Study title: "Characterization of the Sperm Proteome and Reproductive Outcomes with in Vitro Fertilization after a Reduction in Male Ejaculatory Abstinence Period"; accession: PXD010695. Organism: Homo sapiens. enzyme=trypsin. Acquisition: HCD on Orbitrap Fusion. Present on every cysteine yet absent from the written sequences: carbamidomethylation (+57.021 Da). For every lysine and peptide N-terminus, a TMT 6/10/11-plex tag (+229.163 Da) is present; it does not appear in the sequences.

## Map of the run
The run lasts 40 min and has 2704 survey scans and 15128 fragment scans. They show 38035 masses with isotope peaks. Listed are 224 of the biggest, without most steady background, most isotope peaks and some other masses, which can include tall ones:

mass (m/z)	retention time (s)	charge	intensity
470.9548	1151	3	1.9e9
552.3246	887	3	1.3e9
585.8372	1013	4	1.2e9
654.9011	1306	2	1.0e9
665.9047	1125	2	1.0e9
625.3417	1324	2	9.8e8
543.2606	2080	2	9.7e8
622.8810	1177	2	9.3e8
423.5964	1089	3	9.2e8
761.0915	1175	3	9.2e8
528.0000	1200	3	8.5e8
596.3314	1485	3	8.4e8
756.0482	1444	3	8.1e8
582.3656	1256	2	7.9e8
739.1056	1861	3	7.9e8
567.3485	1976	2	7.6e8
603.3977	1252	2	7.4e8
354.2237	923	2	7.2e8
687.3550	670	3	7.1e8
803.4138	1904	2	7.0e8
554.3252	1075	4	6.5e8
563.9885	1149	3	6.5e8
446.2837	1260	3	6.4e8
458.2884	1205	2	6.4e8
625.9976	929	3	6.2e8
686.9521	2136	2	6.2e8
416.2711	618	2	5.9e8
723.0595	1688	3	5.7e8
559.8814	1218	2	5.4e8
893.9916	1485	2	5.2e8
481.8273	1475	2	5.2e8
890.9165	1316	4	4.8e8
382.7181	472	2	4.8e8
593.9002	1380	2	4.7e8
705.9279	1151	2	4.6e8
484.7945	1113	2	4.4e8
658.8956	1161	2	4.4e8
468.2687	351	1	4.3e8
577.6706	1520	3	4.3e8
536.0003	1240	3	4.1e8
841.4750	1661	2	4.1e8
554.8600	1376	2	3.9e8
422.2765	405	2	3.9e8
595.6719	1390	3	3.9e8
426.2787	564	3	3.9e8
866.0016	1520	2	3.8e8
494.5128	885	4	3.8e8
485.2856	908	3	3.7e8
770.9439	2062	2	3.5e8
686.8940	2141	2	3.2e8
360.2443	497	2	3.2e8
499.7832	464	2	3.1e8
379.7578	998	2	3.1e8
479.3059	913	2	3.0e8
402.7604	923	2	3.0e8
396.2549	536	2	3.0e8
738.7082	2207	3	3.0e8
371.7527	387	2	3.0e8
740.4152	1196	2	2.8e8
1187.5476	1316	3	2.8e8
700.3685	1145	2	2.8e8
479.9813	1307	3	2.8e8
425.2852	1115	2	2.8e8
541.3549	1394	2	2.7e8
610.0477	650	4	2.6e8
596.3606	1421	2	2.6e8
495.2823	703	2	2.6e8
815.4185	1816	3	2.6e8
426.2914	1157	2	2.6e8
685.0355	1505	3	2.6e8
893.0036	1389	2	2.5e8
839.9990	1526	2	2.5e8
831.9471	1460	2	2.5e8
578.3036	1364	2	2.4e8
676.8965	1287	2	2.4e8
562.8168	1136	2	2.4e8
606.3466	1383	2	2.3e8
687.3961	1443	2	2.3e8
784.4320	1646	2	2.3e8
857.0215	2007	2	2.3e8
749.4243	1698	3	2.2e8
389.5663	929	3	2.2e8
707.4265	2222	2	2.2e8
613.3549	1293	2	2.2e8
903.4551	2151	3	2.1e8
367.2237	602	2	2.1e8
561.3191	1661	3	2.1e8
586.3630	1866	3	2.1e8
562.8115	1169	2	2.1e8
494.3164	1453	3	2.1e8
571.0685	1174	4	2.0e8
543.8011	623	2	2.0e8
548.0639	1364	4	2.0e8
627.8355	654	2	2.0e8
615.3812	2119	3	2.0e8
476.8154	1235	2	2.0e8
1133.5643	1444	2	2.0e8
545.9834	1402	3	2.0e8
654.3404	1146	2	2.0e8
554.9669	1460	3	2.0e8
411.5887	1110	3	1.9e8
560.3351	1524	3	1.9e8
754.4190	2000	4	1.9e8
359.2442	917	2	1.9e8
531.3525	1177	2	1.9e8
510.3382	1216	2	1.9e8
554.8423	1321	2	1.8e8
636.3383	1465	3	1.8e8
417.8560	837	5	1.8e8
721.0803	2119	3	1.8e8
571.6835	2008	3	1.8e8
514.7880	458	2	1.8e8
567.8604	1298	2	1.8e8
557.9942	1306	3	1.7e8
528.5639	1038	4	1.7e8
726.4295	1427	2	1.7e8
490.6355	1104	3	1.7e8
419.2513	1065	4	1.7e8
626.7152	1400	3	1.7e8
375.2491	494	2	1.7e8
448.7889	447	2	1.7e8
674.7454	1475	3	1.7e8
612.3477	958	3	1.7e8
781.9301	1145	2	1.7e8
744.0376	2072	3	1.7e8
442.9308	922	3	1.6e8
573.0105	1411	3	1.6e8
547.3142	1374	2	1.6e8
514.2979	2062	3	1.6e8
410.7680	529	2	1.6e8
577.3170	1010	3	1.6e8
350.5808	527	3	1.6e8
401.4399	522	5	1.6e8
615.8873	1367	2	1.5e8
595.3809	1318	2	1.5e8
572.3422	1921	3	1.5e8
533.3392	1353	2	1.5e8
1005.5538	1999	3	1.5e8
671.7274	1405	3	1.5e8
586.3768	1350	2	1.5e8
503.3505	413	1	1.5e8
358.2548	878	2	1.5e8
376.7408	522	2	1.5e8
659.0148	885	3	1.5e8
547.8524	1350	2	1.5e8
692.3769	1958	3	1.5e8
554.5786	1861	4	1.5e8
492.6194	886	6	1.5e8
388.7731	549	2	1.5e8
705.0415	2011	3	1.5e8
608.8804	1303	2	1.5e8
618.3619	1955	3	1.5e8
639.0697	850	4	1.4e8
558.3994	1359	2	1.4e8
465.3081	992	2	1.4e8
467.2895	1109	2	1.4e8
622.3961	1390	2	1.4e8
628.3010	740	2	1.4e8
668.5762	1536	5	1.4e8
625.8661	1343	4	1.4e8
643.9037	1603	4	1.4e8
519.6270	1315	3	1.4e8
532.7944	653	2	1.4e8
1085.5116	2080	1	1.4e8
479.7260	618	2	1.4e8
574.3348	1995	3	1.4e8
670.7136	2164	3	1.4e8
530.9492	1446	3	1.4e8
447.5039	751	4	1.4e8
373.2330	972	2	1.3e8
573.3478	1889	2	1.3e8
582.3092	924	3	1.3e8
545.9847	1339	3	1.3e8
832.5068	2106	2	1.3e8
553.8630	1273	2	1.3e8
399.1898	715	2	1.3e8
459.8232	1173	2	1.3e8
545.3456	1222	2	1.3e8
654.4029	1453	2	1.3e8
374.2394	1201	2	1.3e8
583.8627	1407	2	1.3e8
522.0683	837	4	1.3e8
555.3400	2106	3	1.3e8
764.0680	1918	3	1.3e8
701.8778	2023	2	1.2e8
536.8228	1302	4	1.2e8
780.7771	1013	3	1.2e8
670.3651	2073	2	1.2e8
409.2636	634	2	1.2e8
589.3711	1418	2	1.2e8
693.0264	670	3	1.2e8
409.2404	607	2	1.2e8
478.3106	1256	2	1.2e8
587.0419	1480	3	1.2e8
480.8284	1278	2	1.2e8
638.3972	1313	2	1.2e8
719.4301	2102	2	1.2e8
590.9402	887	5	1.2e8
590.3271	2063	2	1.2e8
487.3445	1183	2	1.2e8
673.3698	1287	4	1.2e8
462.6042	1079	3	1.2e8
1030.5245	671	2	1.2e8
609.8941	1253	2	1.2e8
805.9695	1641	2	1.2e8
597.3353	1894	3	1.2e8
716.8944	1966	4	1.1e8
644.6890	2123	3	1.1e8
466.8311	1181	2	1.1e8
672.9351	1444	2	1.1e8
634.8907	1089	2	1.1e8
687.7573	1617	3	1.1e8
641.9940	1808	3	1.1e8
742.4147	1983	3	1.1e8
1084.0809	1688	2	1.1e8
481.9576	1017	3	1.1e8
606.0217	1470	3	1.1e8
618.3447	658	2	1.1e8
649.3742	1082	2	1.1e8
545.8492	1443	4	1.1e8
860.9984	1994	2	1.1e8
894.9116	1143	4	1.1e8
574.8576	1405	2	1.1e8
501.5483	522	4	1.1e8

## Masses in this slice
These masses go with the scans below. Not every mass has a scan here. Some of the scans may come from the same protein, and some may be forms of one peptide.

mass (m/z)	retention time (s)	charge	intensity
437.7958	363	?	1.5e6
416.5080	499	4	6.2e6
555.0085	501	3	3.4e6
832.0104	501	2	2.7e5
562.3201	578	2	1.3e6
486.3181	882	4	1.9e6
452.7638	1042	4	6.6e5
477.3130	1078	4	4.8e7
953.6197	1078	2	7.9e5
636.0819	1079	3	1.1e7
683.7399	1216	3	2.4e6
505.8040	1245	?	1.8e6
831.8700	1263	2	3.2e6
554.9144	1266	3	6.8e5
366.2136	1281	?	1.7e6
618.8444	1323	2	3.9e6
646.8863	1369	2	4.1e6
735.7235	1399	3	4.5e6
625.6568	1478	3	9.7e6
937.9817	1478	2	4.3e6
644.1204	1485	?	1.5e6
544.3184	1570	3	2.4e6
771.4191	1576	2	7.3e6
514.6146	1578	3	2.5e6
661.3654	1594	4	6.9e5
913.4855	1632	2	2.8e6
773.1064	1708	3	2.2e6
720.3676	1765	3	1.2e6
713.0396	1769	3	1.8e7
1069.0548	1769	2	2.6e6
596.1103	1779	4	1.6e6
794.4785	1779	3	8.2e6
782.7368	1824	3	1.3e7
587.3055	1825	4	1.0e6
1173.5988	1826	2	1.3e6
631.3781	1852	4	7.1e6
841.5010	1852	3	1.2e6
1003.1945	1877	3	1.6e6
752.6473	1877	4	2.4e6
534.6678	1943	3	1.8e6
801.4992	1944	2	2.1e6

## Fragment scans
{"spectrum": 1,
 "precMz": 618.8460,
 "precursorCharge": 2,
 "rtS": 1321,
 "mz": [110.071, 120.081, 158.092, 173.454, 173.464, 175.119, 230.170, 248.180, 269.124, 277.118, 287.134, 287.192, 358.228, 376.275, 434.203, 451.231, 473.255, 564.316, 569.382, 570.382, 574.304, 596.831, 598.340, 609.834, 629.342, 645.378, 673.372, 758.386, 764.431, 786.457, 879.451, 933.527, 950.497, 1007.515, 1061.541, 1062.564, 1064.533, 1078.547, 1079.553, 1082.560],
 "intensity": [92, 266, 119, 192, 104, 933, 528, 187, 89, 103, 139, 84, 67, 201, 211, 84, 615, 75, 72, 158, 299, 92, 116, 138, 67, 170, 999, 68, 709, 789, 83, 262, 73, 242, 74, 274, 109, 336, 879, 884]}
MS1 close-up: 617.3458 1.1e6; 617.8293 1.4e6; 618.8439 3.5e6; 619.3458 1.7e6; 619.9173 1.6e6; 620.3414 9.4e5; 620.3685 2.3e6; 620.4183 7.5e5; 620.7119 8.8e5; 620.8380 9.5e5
Fragment matches:
175.119 y1
451.231 y3
564.316 y4
764.431 y6
879.451 y7
950.497 y8
287.192 b1
358.228 b2
473.255 b3
574.304 b4
673.372 b5
786.457 b6
933.527 b7
1062.564 b8
158.092 y1-NH3
287.134 y2-NH3
434.203 y3-NH3
645.378 y5-H2O
609.834 precursor-H2O^2
277.118 FE internal
120.081 immonium F
230.170 intact tag
Putative peptide: GADTVIFER (prob. 0.99)

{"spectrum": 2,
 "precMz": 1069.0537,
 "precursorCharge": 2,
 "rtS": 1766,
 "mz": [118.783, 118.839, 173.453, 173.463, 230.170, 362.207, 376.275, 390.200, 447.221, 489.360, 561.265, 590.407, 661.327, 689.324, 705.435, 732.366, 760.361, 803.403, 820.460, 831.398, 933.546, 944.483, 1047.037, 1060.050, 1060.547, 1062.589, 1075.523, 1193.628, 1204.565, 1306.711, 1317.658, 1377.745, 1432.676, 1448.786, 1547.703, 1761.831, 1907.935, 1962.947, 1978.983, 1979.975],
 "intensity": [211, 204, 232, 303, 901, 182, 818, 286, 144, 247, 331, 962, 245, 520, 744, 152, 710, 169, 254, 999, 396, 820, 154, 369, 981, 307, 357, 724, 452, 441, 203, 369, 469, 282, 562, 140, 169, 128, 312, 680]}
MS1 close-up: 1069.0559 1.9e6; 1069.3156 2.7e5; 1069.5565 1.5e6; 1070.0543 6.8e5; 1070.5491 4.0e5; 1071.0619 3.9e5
Fragment matches:
376.275 y1
489.360 y2
590.407 y3
705.435 y4
820.460 y5
933.546 y6
1062.589 y7
1193.628 y8
1306.711 y9
1377.745 y10
1448.786 y11
390.200 b1
447.221 b2
561.265 b3
689.324 b4
760.361 b5
831.398 b6
944.483 b7
1075.523 b8
1204.565 b9
1317.658 b10
1432.676 b11
1547.703 b12
1761.831 b14
362.207 a1
661.327 a4
732.366 a5
803.403 a6
1060.050 precursor-H2O^2
1060.547 precursor-NH3^2
230.170 intact tag
Putative peptide: CGNQAAIMELDDTLK (prob. 0.99)

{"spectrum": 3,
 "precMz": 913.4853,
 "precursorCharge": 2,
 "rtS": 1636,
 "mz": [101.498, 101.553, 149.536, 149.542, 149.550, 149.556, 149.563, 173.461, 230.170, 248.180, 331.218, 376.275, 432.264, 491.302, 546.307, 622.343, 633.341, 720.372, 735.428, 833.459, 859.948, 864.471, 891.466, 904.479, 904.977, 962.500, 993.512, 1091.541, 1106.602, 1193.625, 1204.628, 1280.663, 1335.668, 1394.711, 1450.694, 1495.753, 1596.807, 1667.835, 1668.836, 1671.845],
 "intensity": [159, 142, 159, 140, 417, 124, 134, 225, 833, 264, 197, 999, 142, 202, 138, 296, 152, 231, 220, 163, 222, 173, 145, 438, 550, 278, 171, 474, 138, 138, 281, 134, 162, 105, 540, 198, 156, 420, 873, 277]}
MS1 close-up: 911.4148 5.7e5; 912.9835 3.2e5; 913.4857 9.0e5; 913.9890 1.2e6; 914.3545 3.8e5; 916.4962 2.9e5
Fragment matches:
376.275 y1
491.302 y2
622.343 y3
735.428 y4
864.471 y5
993.512 y6
1106.602 y7
1193.625 y8
1280.663 y9
1394.711 y10
1495.753 y11
331.218 b1
432.264 b2
546.307 b3
633.341 b4
720.372 b5
833.459 b6
962.500 b7
1091.541 b8
1204.628 b9
1335.668 b10
1450.694 b11
904.479 precursor-H2O^2
904.977 precursor-NH3^2
230.170 intact tag
Putative peptide: TTNSSLEEIMDK (prob. 0.99)

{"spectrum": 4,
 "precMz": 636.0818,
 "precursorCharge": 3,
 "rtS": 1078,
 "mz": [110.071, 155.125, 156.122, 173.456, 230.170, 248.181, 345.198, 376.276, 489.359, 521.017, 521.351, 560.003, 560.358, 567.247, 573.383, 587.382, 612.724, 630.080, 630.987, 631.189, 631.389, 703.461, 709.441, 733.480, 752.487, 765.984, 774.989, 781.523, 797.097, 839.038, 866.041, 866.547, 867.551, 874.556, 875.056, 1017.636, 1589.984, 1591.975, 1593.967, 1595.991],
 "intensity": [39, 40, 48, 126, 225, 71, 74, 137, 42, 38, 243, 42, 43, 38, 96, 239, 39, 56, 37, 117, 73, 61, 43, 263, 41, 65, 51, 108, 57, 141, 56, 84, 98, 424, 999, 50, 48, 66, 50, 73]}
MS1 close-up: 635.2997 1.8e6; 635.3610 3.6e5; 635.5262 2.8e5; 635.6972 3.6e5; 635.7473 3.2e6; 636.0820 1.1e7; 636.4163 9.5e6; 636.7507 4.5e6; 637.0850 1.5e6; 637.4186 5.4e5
Fragment matches:
376.276 y1
489.359 y2
733.480 y4
781.523 y7^2
521.351 y7^3
345.198 b1
587.382 b4^2
709.441 b6^2
765.984 b7^2
630.080 precursor-H2O^3
230.170 intact tag
Putative peptide: DNKKPFIK (prob. 0.99)

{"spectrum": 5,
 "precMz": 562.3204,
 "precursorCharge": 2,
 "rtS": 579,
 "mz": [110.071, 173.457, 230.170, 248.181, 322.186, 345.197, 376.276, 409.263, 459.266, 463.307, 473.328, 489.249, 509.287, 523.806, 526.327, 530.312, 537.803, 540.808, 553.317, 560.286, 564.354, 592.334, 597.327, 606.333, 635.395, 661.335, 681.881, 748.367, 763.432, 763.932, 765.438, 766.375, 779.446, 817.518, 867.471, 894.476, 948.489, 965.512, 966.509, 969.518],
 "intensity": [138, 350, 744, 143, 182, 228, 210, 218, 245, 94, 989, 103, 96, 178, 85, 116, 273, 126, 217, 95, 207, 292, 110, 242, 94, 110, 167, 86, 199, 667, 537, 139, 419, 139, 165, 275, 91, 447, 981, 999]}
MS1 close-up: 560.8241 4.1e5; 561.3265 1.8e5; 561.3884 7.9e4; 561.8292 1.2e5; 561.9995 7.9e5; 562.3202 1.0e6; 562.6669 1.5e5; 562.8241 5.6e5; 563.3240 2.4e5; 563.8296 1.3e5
Fragment matches:
376.276 y1
463.307 y2
564.354 y3
635.395 y4
779.446 y6
345.197 b1
489.249 b3
560.286 b4
661.335 b5
748.367 b6
553.317 precursor-H2O^2
230.170 intact tag
Putative peptide: N(deam)GSATSK (prob. 0.99)

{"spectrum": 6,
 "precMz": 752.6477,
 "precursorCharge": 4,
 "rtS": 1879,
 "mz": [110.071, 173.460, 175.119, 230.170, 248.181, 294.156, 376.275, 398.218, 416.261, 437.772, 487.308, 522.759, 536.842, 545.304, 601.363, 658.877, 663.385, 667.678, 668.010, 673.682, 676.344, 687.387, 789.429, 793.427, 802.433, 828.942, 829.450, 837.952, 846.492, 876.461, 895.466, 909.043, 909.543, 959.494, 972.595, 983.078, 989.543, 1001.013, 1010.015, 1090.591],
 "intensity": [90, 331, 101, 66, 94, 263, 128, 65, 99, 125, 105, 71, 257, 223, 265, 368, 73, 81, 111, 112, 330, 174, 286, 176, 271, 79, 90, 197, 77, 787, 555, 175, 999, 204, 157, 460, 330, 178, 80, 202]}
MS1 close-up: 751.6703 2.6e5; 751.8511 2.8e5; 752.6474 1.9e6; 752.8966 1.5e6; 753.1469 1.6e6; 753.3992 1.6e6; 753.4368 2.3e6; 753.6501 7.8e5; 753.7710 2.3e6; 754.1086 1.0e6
Fragment matches:
175.119 y1
416.261 y3
545.304 y4
676.344 y5
789.429 y6
876.461 y7
989.543 y8
1090.591 y9
437.772 b4^2
487.308 b5^2
536.842 b6^2
601.363 b7^2
658.877 b8^2
687.387 b9^2
802.433 b11^2
837.952 b12^2
895.466 b13^2
959.494 b14^2
1010.015 b15^2
793.427 b11-H2O^2
828.942 b12-H2O^2
1001.013 b15-H2O^2
230.170 intact tag
829.450 b12-H2O^2 M+1
Putative peptide: TAKDVVEN(deam)GETADQTLSLMEQLR (prob. 0.98)

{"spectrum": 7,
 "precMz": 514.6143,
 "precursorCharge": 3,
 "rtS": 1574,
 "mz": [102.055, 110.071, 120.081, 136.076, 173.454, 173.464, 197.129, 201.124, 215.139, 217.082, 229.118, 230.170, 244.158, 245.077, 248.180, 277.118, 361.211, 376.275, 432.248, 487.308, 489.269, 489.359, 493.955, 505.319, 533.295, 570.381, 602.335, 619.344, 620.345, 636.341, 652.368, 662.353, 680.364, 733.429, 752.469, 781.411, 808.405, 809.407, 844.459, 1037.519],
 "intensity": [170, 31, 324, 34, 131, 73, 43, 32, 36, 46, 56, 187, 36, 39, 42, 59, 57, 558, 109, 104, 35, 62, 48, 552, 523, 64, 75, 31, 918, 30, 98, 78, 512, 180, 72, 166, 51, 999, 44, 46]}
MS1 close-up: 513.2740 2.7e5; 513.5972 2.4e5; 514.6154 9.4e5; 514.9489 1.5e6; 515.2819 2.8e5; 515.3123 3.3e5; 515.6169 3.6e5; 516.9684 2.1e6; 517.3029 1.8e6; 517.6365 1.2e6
Fragment matches:
376.275 y1
505.319 y2
620.345 y3
733.429 y4
361.211 b1
432.248 b2
533.295 b3
680.364 b4
809.407 b5
1037.519 b7
487.308 y2-H2O
244.158 y2-H2O^2
602.335 y3-H2O
844.459 y5-H2O
662.353 b4-H2O
652.368 a4
781.411 a5
201.124 ID-CO internal
217.082 DE-CO internal
229.118 ID internal
245.077 DE internal
277.118 FE internal
102.055 immonium E
120.081 immonium F
230.170 intact tag
Putative peptide: MATFEIDEK (prob. 0.99)

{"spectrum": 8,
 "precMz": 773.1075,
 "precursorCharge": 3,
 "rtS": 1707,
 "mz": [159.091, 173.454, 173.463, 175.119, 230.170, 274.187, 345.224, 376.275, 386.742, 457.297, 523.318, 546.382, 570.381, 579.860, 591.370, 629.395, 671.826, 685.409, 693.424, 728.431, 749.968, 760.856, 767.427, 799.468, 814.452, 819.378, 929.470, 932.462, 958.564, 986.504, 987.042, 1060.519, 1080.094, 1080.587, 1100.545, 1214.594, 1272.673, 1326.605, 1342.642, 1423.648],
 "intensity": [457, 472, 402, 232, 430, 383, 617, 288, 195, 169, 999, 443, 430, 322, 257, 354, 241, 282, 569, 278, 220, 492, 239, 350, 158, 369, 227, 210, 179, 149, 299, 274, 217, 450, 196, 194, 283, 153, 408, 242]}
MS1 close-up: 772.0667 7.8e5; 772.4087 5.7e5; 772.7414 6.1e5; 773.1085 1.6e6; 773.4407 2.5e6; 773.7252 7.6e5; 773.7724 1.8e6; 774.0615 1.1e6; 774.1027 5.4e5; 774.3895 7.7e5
Fragment matches:
175.119 y1
345.224 y3
819.378 y8
932.462 y9
1060.519 y10
1272.673 y12
523.318 b5^2
579.860 b6^2
629.395 b7^2
693.424 b8^2
749.968 b9^2
987.042 b14^2
767.427 precursor-NH3^3
230.170 intact tag
Putative peptide: LTKEDLVQICGAADGIR (prob. 0.90)

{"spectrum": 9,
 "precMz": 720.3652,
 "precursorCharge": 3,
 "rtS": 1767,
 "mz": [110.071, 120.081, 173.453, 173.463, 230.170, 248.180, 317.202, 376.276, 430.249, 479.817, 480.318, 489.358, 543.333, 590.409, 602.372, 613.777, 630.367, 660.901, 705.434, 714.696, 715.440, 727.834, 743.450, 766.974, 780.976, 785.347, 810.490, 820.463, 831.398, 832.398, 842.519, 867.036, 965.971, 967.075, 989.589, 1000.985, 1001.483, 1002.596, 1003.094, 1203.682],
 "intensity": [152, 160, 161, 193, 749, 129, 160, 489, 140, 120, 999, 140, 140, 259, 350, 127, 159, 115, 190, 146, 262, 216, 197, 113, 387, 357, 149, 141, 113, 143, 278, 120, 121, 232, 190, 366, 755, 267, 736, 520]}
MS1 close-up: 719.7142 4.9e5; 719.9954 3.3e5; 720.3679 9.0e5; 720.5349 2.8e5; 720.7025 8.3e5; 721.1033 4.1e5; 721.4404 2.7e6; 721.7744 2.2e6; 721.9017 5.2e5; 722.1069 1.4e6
Fragment matches:
376.276 y1
489.358 y2
590.409 y3
705.434 y4
820.463 y5
831.398 b6
714.696 precursor-NH3^3
230.170 intact tag
Putative peptide: CGNQAAIMELDDTLK with a sodium ion in place of a proton (+21.982 Da) (unlocalised) (prob. 0.40)

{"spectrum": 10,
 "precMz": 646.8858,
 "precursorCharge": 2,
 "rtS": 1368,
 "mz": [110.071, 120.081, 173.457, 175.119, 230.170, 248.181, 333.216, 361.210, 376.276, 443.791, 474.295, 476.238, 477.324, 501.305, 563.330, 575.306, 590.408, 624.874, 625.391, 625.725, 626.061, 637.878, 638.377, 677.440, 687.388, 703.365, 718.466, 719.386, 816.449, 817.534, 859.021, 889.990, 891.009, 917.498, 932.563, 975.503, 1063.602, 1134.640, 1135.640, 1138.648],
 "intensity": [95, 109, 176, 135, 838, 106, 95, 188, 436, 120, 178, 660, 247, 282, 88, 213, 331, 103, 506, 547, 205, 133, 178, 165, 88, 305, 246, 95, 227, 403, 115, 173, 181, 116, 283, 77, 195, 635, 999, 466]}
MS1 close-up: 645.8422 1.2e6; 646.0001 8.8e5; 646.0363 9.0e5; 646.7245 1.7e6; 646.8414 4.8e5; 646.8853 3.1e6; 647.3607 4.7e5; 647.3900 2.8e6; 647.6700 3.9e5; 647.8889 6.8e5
Fragment matches:
376.276 y1
477.324 y2
590.408 y3
718.466 y4
817.534 y5
932.563 y6
361.210 b1
476.238 b2
575.306 b3
703.365 b4
816.449 b5
917.498 b6
333.216 a1
637.878 precursor-H2O^2
638.377 precursor-NH3^2
230.170 intact tag
Putative peptide: MDVQLTK (prob. 0.99)

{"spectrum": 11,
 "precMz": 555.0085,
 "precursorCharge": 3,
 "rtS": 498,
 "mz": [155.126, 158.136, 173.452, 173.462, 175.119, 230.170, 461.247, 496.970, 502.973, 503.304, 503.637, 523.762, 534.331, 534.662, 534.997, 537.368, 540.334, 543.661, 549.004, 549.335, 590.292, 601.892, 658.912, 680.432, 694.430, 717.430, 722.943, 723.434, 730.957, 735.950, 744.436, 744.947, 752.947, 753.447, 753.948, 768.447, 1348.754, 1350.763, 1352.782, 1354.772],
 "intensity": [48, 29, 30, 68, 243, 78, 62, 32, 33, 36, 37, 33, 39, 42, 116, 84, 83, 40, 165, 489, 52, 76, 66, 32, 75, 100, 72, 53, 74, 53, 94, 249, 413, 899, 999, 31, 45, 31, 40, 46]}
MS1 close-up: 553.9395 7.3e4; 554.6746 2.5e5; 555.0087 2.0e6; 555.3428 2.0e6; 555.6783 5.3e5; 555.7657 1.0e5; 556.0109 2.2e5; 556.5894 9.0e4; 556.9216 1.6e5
Fragment matches:
175.119 y1
461.247 y4
590.292 y5
537.368 b3^2
601.892 b4^2
658.912 b5^2
694.430 b6^2
744.947 b7^2
735.950 b7-H2O^2
549.004 precursor-H2O^3
549.335 precursor-NH3^3
230.170 intact tag
Putative peptide: KKEENATR (prob. 0.99)

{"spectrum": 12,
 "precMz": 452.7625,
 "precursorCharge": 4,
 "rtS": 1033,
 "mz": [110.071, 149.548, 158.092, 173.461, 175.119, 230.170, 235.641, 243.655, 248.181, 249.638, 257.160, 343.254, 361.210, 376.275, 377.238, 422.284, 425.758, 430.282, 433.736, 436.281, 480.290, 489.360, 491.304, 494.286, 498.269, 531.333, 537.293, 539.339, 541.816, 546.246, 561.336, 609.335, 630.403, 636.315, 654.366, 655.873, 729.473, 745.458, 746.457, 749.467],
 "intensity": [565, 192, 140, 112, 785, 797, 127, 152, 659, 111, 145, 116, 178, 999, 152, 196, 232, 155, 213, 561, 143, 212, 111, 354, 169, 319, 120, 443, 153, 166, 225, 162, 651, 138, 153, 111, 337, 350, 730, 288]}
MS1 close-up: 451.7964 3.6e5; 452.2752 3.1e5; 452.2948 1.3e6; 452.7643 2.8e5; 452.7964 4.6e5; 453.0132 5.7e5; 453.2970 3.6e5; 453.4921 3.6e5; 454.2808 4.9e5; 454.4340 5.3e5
Fragment matches:
376.275 y1
539.339 y2
654.366 y3
377.238 b1
436.281 b3^2
110.071 immonium H
230.170 intact tag
Putative peptide: FHKPGEN(deam)YK (prob. 0.99)

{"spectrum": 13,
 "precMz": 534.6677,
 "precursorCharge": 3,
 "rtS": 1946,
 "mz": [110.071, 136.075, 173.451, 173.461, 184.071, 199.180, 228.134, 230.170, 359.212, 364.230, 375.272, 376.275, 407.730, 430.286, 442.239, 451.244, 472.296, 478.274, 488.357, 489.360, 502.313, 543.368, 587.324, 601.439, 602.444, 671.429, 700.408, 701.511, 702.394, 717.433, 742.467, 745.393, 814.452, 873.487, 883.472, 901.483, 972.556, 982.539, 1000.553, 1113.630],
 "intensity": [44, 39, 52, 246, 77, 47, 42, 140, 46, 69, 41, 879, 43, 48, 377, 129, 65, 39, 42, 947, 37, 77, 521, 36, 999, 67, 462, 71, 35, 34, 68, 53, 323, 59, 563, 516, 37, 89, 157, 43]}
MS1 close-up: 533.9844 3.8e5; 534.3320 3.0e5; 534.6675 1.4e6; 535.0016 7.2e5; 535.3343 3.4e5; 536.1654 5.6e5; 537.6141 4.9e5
Fragment matches:
376.275 y1
489.360 y2
602.444 y3
701.511 y4
359.212 b1
472.296 b2
587.324 b3
700.408 b4
814.452 b5
901.483 b6
1000.553 b7
1113.630 b8
883.472 b6-H2O
982.539 b7-H2O
873.487 a6
972.556 a7
228.134 LN internal
230.170 intact tag
Putative peptide: ELDLNSVLLK (prob. 0.99)

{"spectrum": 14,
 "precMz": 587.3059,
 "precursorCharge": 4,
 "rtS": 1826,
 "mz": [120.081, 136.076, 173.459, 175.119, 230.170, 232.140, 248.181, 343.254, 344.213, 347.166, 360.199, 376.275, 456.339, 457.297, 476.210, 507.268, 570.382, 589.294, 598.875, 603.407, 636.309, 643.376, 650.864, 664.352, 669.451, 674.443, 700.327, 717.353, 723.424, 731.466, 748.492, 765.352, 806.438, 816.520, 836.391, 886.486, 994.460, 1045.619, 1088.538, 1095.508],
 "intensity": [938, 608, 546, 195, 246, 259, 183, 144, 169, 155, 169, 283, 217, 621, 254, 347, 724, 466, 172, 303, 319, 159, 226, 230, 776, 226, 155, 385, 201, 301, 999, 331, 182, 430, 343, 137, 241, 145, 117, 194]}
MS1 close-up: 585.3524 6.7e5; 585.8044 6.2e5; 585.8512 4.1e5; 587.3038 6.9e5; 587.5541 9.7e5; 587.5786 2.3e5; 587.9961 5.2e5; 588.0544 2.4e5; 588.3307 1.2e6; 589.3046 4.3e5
Fragment matches:
175.119 y1
360.199 y3
507.268 y4
636.309 y5
765.352 y6
836.391 y7
994.460 y9
1095.508 y10
344.213 b1
457.297 b2
570.382 b3
669.451 b4
816.520 b5
120.081 immonium F
136.076 immonium Y
230.170 intact tag
Putative peptide: NIIVFYGSQTGTAEEFANR (prob. 0.99)

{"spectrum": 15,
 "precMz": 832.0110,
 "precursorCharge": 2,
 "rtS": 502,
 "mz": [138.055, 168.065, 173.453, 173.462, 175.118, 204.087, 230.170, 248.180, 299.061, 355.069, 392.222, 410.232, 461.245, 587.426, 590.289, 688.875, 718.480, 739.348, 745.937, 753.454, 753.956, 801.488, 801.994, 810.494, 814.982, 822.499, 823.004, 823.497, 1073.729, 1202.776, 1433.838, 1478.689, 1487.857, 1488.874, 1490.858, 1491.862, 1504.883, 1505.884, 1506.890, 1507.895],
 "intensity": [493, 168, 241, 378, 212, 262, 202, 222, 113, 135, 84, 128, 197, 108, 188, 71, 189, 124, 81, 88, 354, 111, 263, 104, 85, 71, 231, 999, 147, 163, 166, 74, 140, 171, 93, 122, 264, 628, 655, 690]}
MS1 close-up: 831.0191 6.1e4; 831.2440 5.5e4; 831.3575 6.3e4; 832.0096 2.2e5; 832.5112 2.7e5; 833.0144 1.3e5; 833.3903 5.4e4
Same neutral mass as scan 11, at another charge and at about the same time. Recurring here: that scan's y1, y4 and y5.
Fragment matches:
175.118 y1
461.245 y4
590.289 y5
587.426 b1
1073.729 b3
1202.776 b4
823.004 precursor-H2O^2
823.497 precursor-NH3^2
230.170 intact tag
Putative peptide: KKEENATR (prob. 0.95)

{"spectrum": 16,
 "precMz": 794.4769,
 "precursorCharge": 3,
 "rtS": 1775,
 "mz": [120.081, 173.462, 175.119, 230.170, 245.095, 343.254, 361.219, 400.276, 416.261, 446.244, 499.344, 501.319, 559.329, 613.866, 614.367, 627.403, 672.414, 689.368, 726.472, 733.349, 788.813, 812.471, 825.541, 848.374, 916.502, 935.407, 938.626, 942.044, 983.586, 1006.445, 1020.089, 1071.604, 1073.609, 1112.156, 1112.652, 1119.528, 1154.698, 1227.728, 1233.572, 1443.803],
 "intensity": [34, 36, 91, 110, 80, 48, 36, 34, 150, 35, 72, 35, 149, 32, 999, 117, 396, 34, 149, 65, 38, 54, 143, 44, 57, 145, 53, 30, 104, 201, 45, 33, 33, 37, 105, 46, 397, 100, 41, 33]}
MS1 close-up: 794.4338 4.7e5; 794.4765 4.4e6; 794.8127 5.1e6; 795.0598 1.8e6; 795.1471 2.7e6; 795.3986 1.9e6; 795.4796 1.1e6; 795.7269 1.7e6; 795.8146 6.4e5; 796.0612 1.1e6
Fragment matches:
175.119 y1
416.261 y3
501.319 y6^2
1227.728 y8
614.367 y8^2
1443.803 y10
942.044 y14^2
1020.089 y16^2
343.254 b1
400.276 b2
499.344 b3
627.403 b4
726.472 b5
825.541 b6
938.626 b7
1154.698 b9
983.586 b14^2
812.471 PEKLD internal
230.170 intact tag
Putative peptide: LGVQVVITDPEKLDQIR (prob. 0.99)
Probably co-isolated: SEIIPM(ox)FSNLASDEQDSVR [z=3] - y3 361.219, b2 446.244, b3 559.329, b4 672.414, y6 733.349, y7 848.374, b6 916.502, y8 935.407, y9 1006.445, y10 1119.528, y11 1233.572

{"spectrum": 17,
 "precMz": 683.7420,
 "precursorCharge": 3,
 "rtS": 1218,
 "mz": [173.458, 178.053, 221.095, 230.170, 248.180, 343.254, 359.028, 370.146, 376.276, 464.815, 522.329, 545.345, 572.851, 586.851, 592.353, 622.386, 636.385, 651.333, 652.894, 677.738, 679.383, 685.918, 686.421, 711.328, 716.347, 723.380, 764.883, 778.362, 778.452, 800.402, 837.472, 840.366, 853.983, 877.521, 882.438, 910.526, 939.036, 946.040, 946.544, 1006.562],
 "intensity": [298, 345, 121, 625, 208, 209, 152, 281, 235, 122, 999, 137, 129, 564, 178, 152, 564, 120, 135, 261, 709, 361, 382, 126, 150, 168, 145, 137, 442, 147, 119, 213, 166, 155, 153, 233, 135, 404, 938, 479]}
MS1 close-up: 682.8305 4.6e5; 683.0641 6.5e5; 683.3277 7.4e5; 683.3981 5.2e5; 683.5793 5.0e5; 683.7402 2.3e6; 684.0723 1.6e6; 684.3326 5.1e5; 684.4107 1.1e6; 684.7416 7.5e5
Fragment matches:
376.276 y1
592.353 y3
679.383 y4
778.452 y5
877.521 y6
1006.562 y7
853.983 y11^2
343.254 b1
464.815 b4^2
522.329 b5^2
586.851 b6^2
636.385 b7^2
685.918 b8^2
837.472 b11^2
677.738 precursor-H2O^3
230.170 intact tag
686.421 b8^2 M+1
Putative peptide: LVKEDEVVSSEK (prob. 0.99)

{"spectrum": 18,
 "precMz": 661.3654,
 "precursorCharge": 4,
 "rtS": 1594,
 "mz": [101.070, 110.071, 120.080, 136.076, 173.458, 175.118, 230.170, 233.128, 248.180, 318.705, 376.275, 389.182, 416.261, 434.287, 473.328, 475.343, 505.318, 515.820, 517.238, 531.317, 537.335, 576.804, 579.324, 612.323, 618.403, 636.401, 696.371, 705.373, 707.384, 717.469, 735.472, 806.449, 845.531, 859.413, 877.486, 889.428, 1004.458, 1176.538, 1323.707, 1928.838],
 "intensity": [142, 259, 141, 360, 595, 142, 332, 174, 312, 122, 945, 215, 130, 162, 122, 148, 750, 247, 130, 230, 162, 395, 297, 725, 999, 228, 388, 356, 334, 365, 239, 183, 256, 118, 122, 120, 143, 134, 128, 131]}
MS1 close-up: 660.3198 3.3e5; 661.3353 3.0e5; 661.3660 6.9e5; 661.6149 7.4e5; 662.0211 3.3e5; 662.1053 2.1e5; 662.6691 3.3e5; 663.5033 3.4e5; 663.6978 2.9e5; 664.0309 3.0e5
Fragment matches:
376.275 y1
505.318 y2
618.403 y3
717.469 y4
845.531 y5
537.335 b3
636.401 b4
318.705 b4^2
735.472 b5
576.804 b9^2
612.323 b10^2
705.373 b12^2
696.371 b12-H2O^2
389.182 PYQ internal
517.238 PYQQ internal
101.070 immonium Q
110.071 immonium H
136.076 immonium Y
230.170 intact tag
Putative peptide: LGHVVMGNN(deam)AVSPYQQVIEK (prob. 0.50) or LGHVVMGN(deam)NAVSPYQQVIEK (prob. 0.45)
Positional isomers that this scan does not fully resolve.

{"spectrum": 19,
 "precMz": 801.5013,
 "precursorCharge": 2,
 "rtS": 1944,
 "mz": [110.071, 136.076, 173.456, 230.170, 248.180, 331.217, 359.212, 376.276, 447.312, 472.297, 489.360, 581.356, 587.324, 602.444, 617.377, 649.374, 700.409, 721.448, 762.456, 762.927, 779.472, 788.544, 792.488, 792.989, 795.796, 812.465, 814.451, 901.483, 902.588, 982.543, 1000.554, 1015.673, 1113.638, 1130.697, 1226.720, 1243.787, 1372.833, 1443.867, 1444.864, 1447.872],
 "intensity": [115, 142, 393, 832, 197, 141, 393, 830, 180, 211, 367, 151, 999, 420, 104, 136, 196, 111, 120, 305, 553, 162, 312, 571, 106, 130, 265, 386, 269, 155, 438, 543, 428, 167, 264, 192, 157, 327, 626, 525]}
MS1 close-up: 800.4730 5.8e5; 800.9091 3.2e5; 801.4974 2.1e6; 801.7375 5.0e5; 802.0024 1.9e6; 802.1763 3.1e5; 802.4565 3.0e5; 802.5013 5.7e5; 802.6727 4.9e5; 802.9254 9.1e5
Same neutral mass as scan 13, at another charge and at about the same time. Shared peaks include scan 13's b4, b5, b6, b7, b8, y1, y2 and y3.
Fragment matches:
376.276 y1
489.360 y2
602.444 y3
788.544 y5
902.588 y6
1015.673 y7
1130.697 y8
1243.787 y9
359.212 b1
472.297 b2
587.324 b3
700.409 b4
814.451 b5
901.483 b6
1000.554 b7
1113.638 b8
1226.720 b9
982.543 b7-H2O
331.217 a1
792.488 precursor-H2O^2
792.989 precursor-NH3^2
230.170 intact tag
Putative peptide: ELDLNSVLLK (prob. 0.99)

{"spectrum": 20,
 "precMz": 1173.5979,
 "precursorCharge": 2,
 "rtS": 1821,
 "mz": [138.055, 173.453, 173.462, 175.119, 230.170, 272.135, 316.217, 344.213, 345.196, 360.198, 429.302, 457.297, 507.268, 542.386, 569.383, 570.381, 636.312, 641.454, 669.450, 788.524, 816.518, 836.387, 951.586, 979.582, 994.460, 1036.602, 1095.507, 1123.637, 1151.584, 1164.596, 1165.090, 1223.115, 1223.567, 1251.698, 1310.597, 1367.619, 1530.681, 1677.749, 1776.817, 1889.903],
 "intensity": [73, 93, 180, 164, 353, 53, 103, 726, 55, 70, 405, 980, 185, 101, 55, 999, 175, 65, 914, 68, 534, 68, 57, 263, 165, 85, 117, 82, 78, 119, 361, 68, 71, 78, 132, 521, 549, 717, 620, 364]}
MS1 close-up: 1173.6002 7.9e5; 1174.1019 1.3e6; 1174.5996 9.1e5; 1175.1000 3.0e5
Same neutral mass as scan 14, in a different charge state and at about the same time. Shared peaks include scan 14's b5, y1, y3, y4, y5, y7, y9 and y10.
Fragment matches:
175.119 y1
360.198 y3
507.268 y4
636.312 y5
836.387 y7
994.460 y9
1095.507 y10
1223.567 y11
1310.597 y12
1367.619 y13
1530.681 y14
1677.749 y15
1776.817 y16
1889.903 y17
344.213 b1
457.297 b2
570.381 b3
669.450 b4
816.518 b5
979.582 b6
1036.602 b7
1123.637 b8
1251.698 b9
272.135 y2-NH3
316.217 a1
429.302 a2
542.386 a3
641.454 a4
788.524 a5
951.586 a6
1164.596 precursor-H2O^2
1165.090 precursor-NH3^2
230.170 intact tag
Putative peptide: NIIVFYGSQTGTAEEFANR (prob. 0.99)

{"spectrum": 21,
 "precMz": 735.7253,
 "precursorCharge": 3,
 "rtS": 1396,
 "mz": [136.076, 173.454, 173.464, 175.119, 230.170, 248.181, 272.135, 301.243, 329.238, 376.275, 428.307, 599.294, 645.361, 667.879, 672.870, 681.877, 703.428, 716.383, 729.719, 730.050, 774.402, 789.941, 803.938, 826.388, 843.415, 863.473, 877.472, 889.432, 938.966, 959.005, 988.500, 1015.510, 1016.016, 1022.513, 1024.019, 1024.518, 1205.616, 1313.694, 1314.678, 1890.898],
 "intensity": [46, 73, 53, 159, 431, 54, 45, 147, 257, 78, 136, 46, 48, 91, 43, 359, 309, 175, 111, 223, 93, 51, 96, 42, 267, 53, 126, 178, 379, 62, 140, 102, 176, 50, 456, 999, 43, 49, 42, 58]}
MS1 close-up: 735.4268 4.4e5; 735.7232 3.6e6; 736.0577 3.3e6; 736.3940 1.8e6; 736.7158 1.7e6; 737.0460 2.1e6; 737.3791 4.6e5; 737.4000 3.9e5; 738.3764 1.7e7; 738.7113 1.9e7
Fragment matches:
175.119 y1
599.294 y4
843.415 y6
716.383 y10^2
889.432 y13^2
938.966 y14^2
329.238 b1
428.307 b2
645.361 b4
774.402 b5
681.877 b9^2
803.938 b11^2
877.472 b12^2
959.005 b13^2
1016.016 b14^2
272.135 y2-NH3
826.388 y6-NH3
672.870 b9-H2O^2
301.243 a1
729.719 precursor-H2O^3
730.050 precursor-NH3^3
136.076 immonium Y
230.170 intact tag
Putative peptide: VVGCEGSSKPFFYNR (prob. 0.99)

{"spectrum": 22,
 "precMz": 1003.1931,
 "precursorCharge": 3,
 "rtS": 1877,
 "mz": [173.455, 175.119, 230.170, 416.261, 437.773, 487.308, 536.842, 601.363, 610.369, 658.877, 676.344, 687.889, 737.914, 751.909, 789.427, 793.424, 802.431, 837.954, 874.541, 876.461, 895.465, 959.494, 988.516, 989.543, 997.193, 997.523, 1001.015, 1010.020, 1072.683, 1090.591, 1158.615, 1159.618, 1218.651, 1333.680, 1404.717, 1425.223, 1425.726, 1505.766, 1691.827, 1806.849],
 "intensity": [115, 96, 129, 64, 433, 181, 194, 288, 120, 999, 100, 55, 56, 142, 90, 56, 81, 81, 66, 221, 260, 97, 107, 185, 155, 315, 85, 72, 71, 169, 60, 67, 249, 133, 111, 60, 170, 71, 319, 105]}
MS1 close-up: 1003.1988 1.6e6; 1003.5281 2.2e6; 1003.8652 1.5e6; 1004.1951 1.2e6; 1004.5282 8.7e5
The same neutral mass as scan 6, in a different charge state and at about the same time. Shared peaks include that scan's b15^2, y1, y3, y5, y6, y7, y8 and y9.
Fragment matches:
175.119 y1
416.261 y3
676.344 y5
789.427 y6
876.461 y7
989.543 y8
1090.591 y9
1218.651 y10
1333.680 y11
1404.717 y12
1505.766 y13
1691.827 y15
1806.849 y16
874.541 b4
437.773 b4^2
487.308 b5^2
1072.683 b6
536.842 b6^2
601.363 b7^2
658.877 b8^2
751.909 b10^2
802.431 b11^2
837.954 b12^2
895.465 b13^2
959.494 b14^2
1010.020 b15^2
793.424 b11-H2O^2
1001.015 b15-H2O^2
997.193 precursor-H2O^3
997.523 precursor-NH3^3
230.170 intact tag
Putative peptide: TAKDVVEN(deam)GETADQTLSLMEQLR (prob. 0.99)

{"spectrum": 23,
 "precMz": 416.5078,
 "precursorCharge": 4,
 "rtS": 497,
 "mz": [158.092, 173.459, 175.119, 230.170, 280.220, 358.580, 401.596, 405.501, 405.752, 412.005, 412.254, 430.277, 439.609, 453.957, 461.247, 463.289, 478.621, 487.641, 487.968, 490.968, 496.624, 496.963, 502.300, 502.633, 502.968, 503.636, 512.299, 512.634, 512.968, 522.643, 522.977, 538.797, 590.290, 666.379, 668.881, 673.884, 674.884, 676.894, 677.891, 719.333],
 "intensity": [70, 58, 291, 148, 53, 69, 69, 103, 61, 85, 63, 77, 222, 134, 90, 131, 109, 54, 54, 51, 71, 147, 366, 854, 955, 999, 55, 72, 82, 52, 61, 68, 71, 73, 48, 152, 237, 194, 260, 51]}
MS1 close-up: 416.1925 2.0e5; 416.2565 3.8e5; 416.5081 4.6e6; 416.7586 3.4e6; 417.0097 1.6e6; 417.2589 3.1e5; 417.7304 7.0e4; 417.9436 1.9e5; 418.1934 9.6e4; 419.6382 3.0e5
The same neutral mass as scan 11, at another charge and at about the same time. Recurring here: that scan's y1, y4 and y5.
Fragment matches:
175.119 y1
461.247 y4
590.290 y5
719.333 y6
538.797 y7^2
358.580 b3^3
401.596 b4^3
439.609 b5^3
463.289 b6^3
158.092 y1-NH3
412.005 precursor-H2O^4
412.254 precursor-NH3^4
230.170 intact tag
Putative peptide: KKEENATR (prob. 0.99)

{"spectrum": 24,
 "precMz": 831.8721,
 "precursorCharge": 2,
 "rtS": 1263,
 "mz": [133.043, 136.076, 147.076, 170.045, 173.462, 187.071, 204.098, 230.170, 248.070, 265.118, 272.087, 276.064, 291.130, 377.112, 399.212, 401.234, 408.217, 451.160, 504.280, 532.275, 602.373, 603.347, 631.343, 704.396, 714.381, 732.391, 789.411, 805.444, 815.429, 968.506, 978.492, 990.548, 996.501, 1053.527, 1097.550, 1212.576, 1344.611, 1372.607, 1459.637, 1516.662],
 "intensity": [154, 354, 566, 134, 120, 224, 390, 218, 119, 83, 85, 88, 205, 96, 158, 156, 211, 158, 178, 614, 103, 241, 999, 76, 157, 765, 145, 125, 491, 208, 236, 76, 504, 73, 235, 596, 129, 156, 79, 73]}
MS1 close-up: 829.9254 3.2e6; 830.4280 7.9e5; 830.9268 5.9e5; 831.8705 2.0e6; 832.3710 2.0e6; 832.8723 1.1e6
Fragment matches:
147.076 y1
204.098 y2
291.130 y3
451.160 y4
401.234 b2
532.275 b3
631.343 b4
732.391 b5
996.501 b7
1097.550 b8
1212.576 b9
1372.607 b10
1459.637 b11
1516.662 b12
187.071 y2-NH3
714.381 b5-H2O
815.429 b6-H2O
978.492 b7-H2O
504.280 a3
603.347 a4
704.396 a5
968.506 a7
1344.611 a10
248.070 CS internal
265.118 TY internal
276.064 DC internal
377.112 TDC internal
133.043 immonium C(cam)
136.076 immonium Y
230.170 intact tag
Putative peptide: GNMVTTYTDCSGQ (prob. 0.99)

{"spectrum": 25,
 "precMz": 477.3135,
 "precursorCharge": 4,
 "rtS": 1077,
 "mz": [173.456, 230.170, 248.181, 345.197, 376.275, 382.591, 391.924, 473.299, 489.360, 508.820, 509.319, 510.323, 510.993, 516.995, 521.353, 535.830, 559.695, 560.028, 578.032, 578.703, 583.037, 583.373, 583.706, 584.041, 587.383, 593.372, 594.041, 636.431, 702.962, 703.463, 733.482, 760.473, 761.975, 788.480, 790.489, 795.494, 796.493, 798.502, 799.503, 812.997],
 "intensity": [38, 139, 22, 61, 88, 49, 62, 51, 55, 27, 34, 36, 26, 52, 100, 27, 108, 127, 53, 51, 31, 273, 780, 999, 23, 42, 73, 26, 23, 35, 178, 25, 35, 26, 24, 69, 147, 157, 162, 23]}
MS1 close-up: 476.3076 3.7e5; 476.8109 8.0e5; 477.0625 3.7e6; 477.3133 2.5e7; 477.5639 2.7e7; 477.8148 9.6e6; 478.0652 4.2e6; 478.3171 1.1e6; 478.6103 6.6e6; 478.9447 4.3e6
The same neutral mass as scan 4, at another charge and at about the same time. The peaks in common include scan 4's b1, b4^2, y1, y2, y4 and y7^3.
Fragment matches:
376.275 y1
489.360 y2
636.431 y3
733.482 y4
521.353 y7^3
345.197 b1
587.383 b4^2
391.924 b4^3
473.299 b6^3
510.993 b7^3
230.170 intact tag
Putative peptide: DNKKPFIK (prob. 0.99)

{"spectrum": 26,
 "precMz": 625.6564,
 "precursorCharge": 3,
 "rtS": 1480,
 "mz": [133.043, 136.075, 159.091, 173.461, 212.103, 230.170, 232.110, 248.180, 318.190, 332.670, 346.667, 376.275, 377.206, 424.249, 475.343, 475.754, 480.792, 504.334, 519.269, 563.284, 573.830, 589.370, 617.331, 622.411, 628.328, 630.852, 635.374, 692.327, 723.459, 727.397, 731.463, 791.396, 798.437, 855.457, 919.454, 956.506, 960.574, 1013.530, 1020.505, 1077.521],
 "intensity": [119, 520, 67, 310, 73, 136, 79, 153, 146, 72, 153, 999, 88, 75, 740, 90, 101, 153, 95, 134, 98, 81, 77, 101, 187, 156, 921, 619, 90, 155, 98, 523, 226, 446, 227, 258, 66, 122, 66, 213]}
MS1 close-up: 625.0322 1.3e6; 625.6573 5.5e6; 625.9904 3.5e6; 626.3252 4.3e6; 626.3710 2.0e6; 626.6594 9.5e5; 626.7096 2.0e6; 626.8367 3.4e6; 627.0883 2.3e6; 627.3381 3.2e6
Fragment matches:
376.275 y1
475.343 y2
635.374 y3
318.190 y3^2
798.437 y4
855.457 y5
956.506 y6
377.206 b1
563.284 b2
692.327 b3
791.396 b4
919.454 b5
1020.505 b6
1077.521 b7
628.328 b3-CH4SO
727.397 b4-CH4SO
1013.530 b7-CH4SO
133.043 immonium C(cam)
136.075 immonium Y
159.091 immonium W
230.170 intact tag
Putative peptide: M(ox)WEVQTGYCVK (prob. 0.99)

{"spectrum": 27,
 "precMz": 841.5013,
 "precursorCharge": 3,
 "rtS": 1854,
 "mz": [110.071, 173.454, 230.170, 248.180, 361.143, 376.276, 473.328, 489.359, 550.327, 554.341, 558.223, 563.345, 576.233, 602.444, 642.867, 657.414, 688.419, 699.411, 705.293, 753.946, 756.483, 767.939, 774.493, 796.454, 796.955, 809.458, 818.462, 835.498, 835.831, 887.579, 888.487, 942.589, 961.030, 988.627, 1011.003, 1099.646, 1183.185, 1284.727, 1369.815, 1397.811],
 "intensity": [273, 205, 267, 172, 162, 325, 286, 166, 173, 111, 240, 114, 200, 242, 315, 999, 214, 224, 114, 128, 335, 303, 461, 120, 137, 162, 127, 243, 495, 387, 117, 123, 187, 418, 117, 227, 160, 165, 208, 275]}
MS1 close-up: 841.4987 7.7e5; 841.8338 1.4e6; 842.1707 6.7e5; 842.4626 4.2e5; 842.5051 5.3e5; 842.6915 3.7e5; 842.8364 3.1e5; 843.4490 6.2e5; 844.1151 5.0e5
Fragment matches:
376.276 y1
489.359 y2
602.444 y3
774.493 y5
887.579 y6
988.627 y7
563.345 y8^2
1099.646 b8
550.327 b8^2
1284.727 b10
642.867 b10^2
1397.811 b11
699.411 b11^2
767.939 b12^2
818.462 b13^2
961.030 b16^2
756.483 y5-H2O
554.341 y8-H2O^2
796.454 y13-H2O^2
809.458 b13-H2O^2
1369.815 a11
835.498 precursor-H2O^3
835.831 precursor-NH3^3
110.071 immonium H
230.170 intact tag
796.955 y13-H2O^2 M+1
Putative peptide: LFRPVAADGQLHTLGDLLK (prob. 0.99)

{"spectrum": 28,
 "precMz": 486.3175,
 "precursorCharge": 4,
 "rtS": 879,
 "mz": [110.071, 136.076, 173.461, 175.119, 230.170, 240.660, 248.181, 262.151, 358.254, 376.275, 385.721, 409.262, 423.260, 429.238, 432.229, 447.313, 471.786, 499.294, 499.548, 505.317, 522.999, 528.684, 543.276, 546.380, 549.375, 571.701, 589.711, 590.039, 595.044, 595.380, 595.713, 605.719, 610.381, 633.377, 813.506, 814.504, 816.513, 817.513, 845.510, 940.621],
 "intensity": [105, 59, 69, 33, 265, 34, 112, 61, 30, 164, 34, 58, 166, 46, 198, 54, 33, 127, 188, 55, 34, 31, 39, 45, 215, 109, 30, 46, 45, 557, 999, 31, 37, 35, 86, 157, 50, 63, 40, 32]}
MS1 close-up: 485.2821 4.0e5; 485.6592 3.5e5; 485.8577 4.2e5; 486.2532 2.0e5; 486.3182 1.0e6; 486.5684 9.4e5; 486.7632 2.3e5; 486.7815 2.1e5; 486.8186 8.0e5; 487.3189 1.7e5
Fragment matches:
376.275 y1
447.313 y2
546.380 y3
549.375 y6^2
528.684 y8^3
845.510 b3
423.260 b3^2
471.786 b4^2
522.999 b8^3
817.513 a3
230.170 intact tag
Putative peptide: EKEPPKVAK (prob. 0.99)

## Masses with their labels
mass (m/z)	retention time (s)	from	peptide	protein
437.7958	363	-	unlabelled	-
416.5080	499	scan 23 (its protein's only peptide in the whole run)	KKEENATR	SLC2A14 (rests on one peptide)
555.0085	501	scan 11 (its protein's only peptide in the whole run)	KKEENATR	SLC2A14 (rests on one peptide)
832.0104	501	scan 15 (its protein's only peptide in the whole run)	KKEENATR	SLC2A14 (rests on one peptide)
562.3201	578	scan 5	N(deam)GSATSK	RTN4
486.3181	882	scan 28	EKEPPKVAK	PPP2R5D
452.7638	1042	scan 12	FHKPGEN(deam)YK	QARS1
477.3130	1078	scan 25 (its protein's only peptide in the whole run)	DNKKPFIK	ACADS (rests on one peptide)
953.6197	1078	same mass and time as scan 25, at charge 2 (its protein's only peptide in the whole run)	DNKKPFIK	ACADS (rests on one peptide)
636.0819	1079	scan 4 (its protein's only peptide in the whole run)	DNKKPFIK	ACADS (rests on one peptide)
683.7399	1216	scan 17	LVKEDEVVSSEK	RTN4
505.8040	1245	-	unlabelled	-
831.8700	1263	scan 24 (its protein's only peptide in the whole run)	GNMVTTYTDCSGQ	DNAJB9 (rests on one peptide)
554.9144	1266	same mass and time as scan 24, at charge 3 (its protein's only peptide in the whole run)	GNMVTTYTDCSGQ	DNAJB9 (rests on one peptide)
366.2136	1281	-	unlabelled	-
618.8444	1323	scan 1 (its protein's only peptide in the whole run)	GADTVIFER	ATP8B3 (rests on one peptide)
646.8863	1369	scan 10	MDVQLTK	VPS13C
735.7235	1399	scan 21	VVGCEGSSKPFFYNR	VPS13C
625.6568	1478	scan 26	M(ox)WEVQTGYCVK	PAFAH1B1
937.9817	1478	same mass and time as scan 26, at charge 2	M(ox)WEVQTGYCVK	PAFAH1B1
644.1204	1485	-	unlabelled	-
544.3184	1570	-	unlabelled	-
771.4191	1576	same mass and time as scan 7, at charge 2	MATFEIDEK	IDE
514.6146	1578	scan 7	MATFEIDEK	IDE
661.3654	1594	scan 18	LGHVVMGNN(deam)AVSPYQQVIEK (site uncertain)	EIF3E
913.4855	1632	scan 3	TTNSSLEEIMDK	VPS13C
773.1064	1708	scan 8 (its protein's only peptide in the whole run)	LTKEDLVQICGAADGIR	UBP1 (rests on one peptide)
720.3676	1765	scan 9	CGNQAAIMELDDTLK with a sodium ion in place of a proton (+21.982 Da); the site is not settled (only a guess)	PPP2CB (or a close relative), if the peptide is right
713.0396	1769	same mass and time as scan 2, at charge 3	CGNQAAIMELDDTLK	PPP2CB (or a close relative)
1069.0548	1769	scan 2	CGNQAAIMELDDTLK	PPP2CB (or a close relative)
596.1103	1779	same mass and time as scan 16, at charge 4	LGVQVVITDPEKLDQIR	TCP1
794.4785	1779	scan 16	LGVQVVITDPEKLDQIR	TCP1
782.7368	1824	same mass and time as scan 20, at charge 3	NIIVFYGSQTGTAEEFANR	POR
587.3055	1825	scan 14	NIIVFYGSQTGTAEEFANR	POR
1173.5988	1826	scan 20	NIIVFYGSQTGTAEEFANR	POR
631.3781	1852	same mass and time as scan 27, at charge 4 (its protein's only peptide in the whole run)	LFRPVAADGQLHTLGDLLK	ATG5 (rests on one peptide)
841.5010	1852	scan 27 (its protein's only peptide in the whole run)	LFRPVAADGQLHTLGDLLK	ATG5 (rests on one peptide)
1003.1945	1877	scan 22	TAKDVVEN(deam)GETADQTLSLMEQLR	QARS1
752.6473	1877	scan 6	TAKDVVEN(deam)GETADQTLSLMEQLR	QARS1
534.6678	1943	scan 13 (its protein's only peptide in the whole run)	ELDLNSVLLK	RNASET2 (rests on one peptide)
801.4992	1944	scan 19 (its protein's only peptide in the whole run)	ELDLNSVLLK	RNASET2 (rests on one peptide)

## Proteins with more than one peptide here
- Scans 3, 10 and 21: 3 peptides of Intermembrane lipid transfer protein VPS13C (VPS13C, Q709C8). These scans cover residues 733-744, 1292-1298 and 2922-2936 of its 3753 residues.
- Scans 5 and 17: 2 peptides of Reticulon-4 (RTN4, Q9NQC3). These scans cover residues 353-364 and 941-947 of its 1192 residues.
- Scans 6, 12 and 22: 2 peptides of Glutamine--tRNA ligase (QARS1, P47897). These scans cover residues 203-225 and 231-239 of its 775 residues.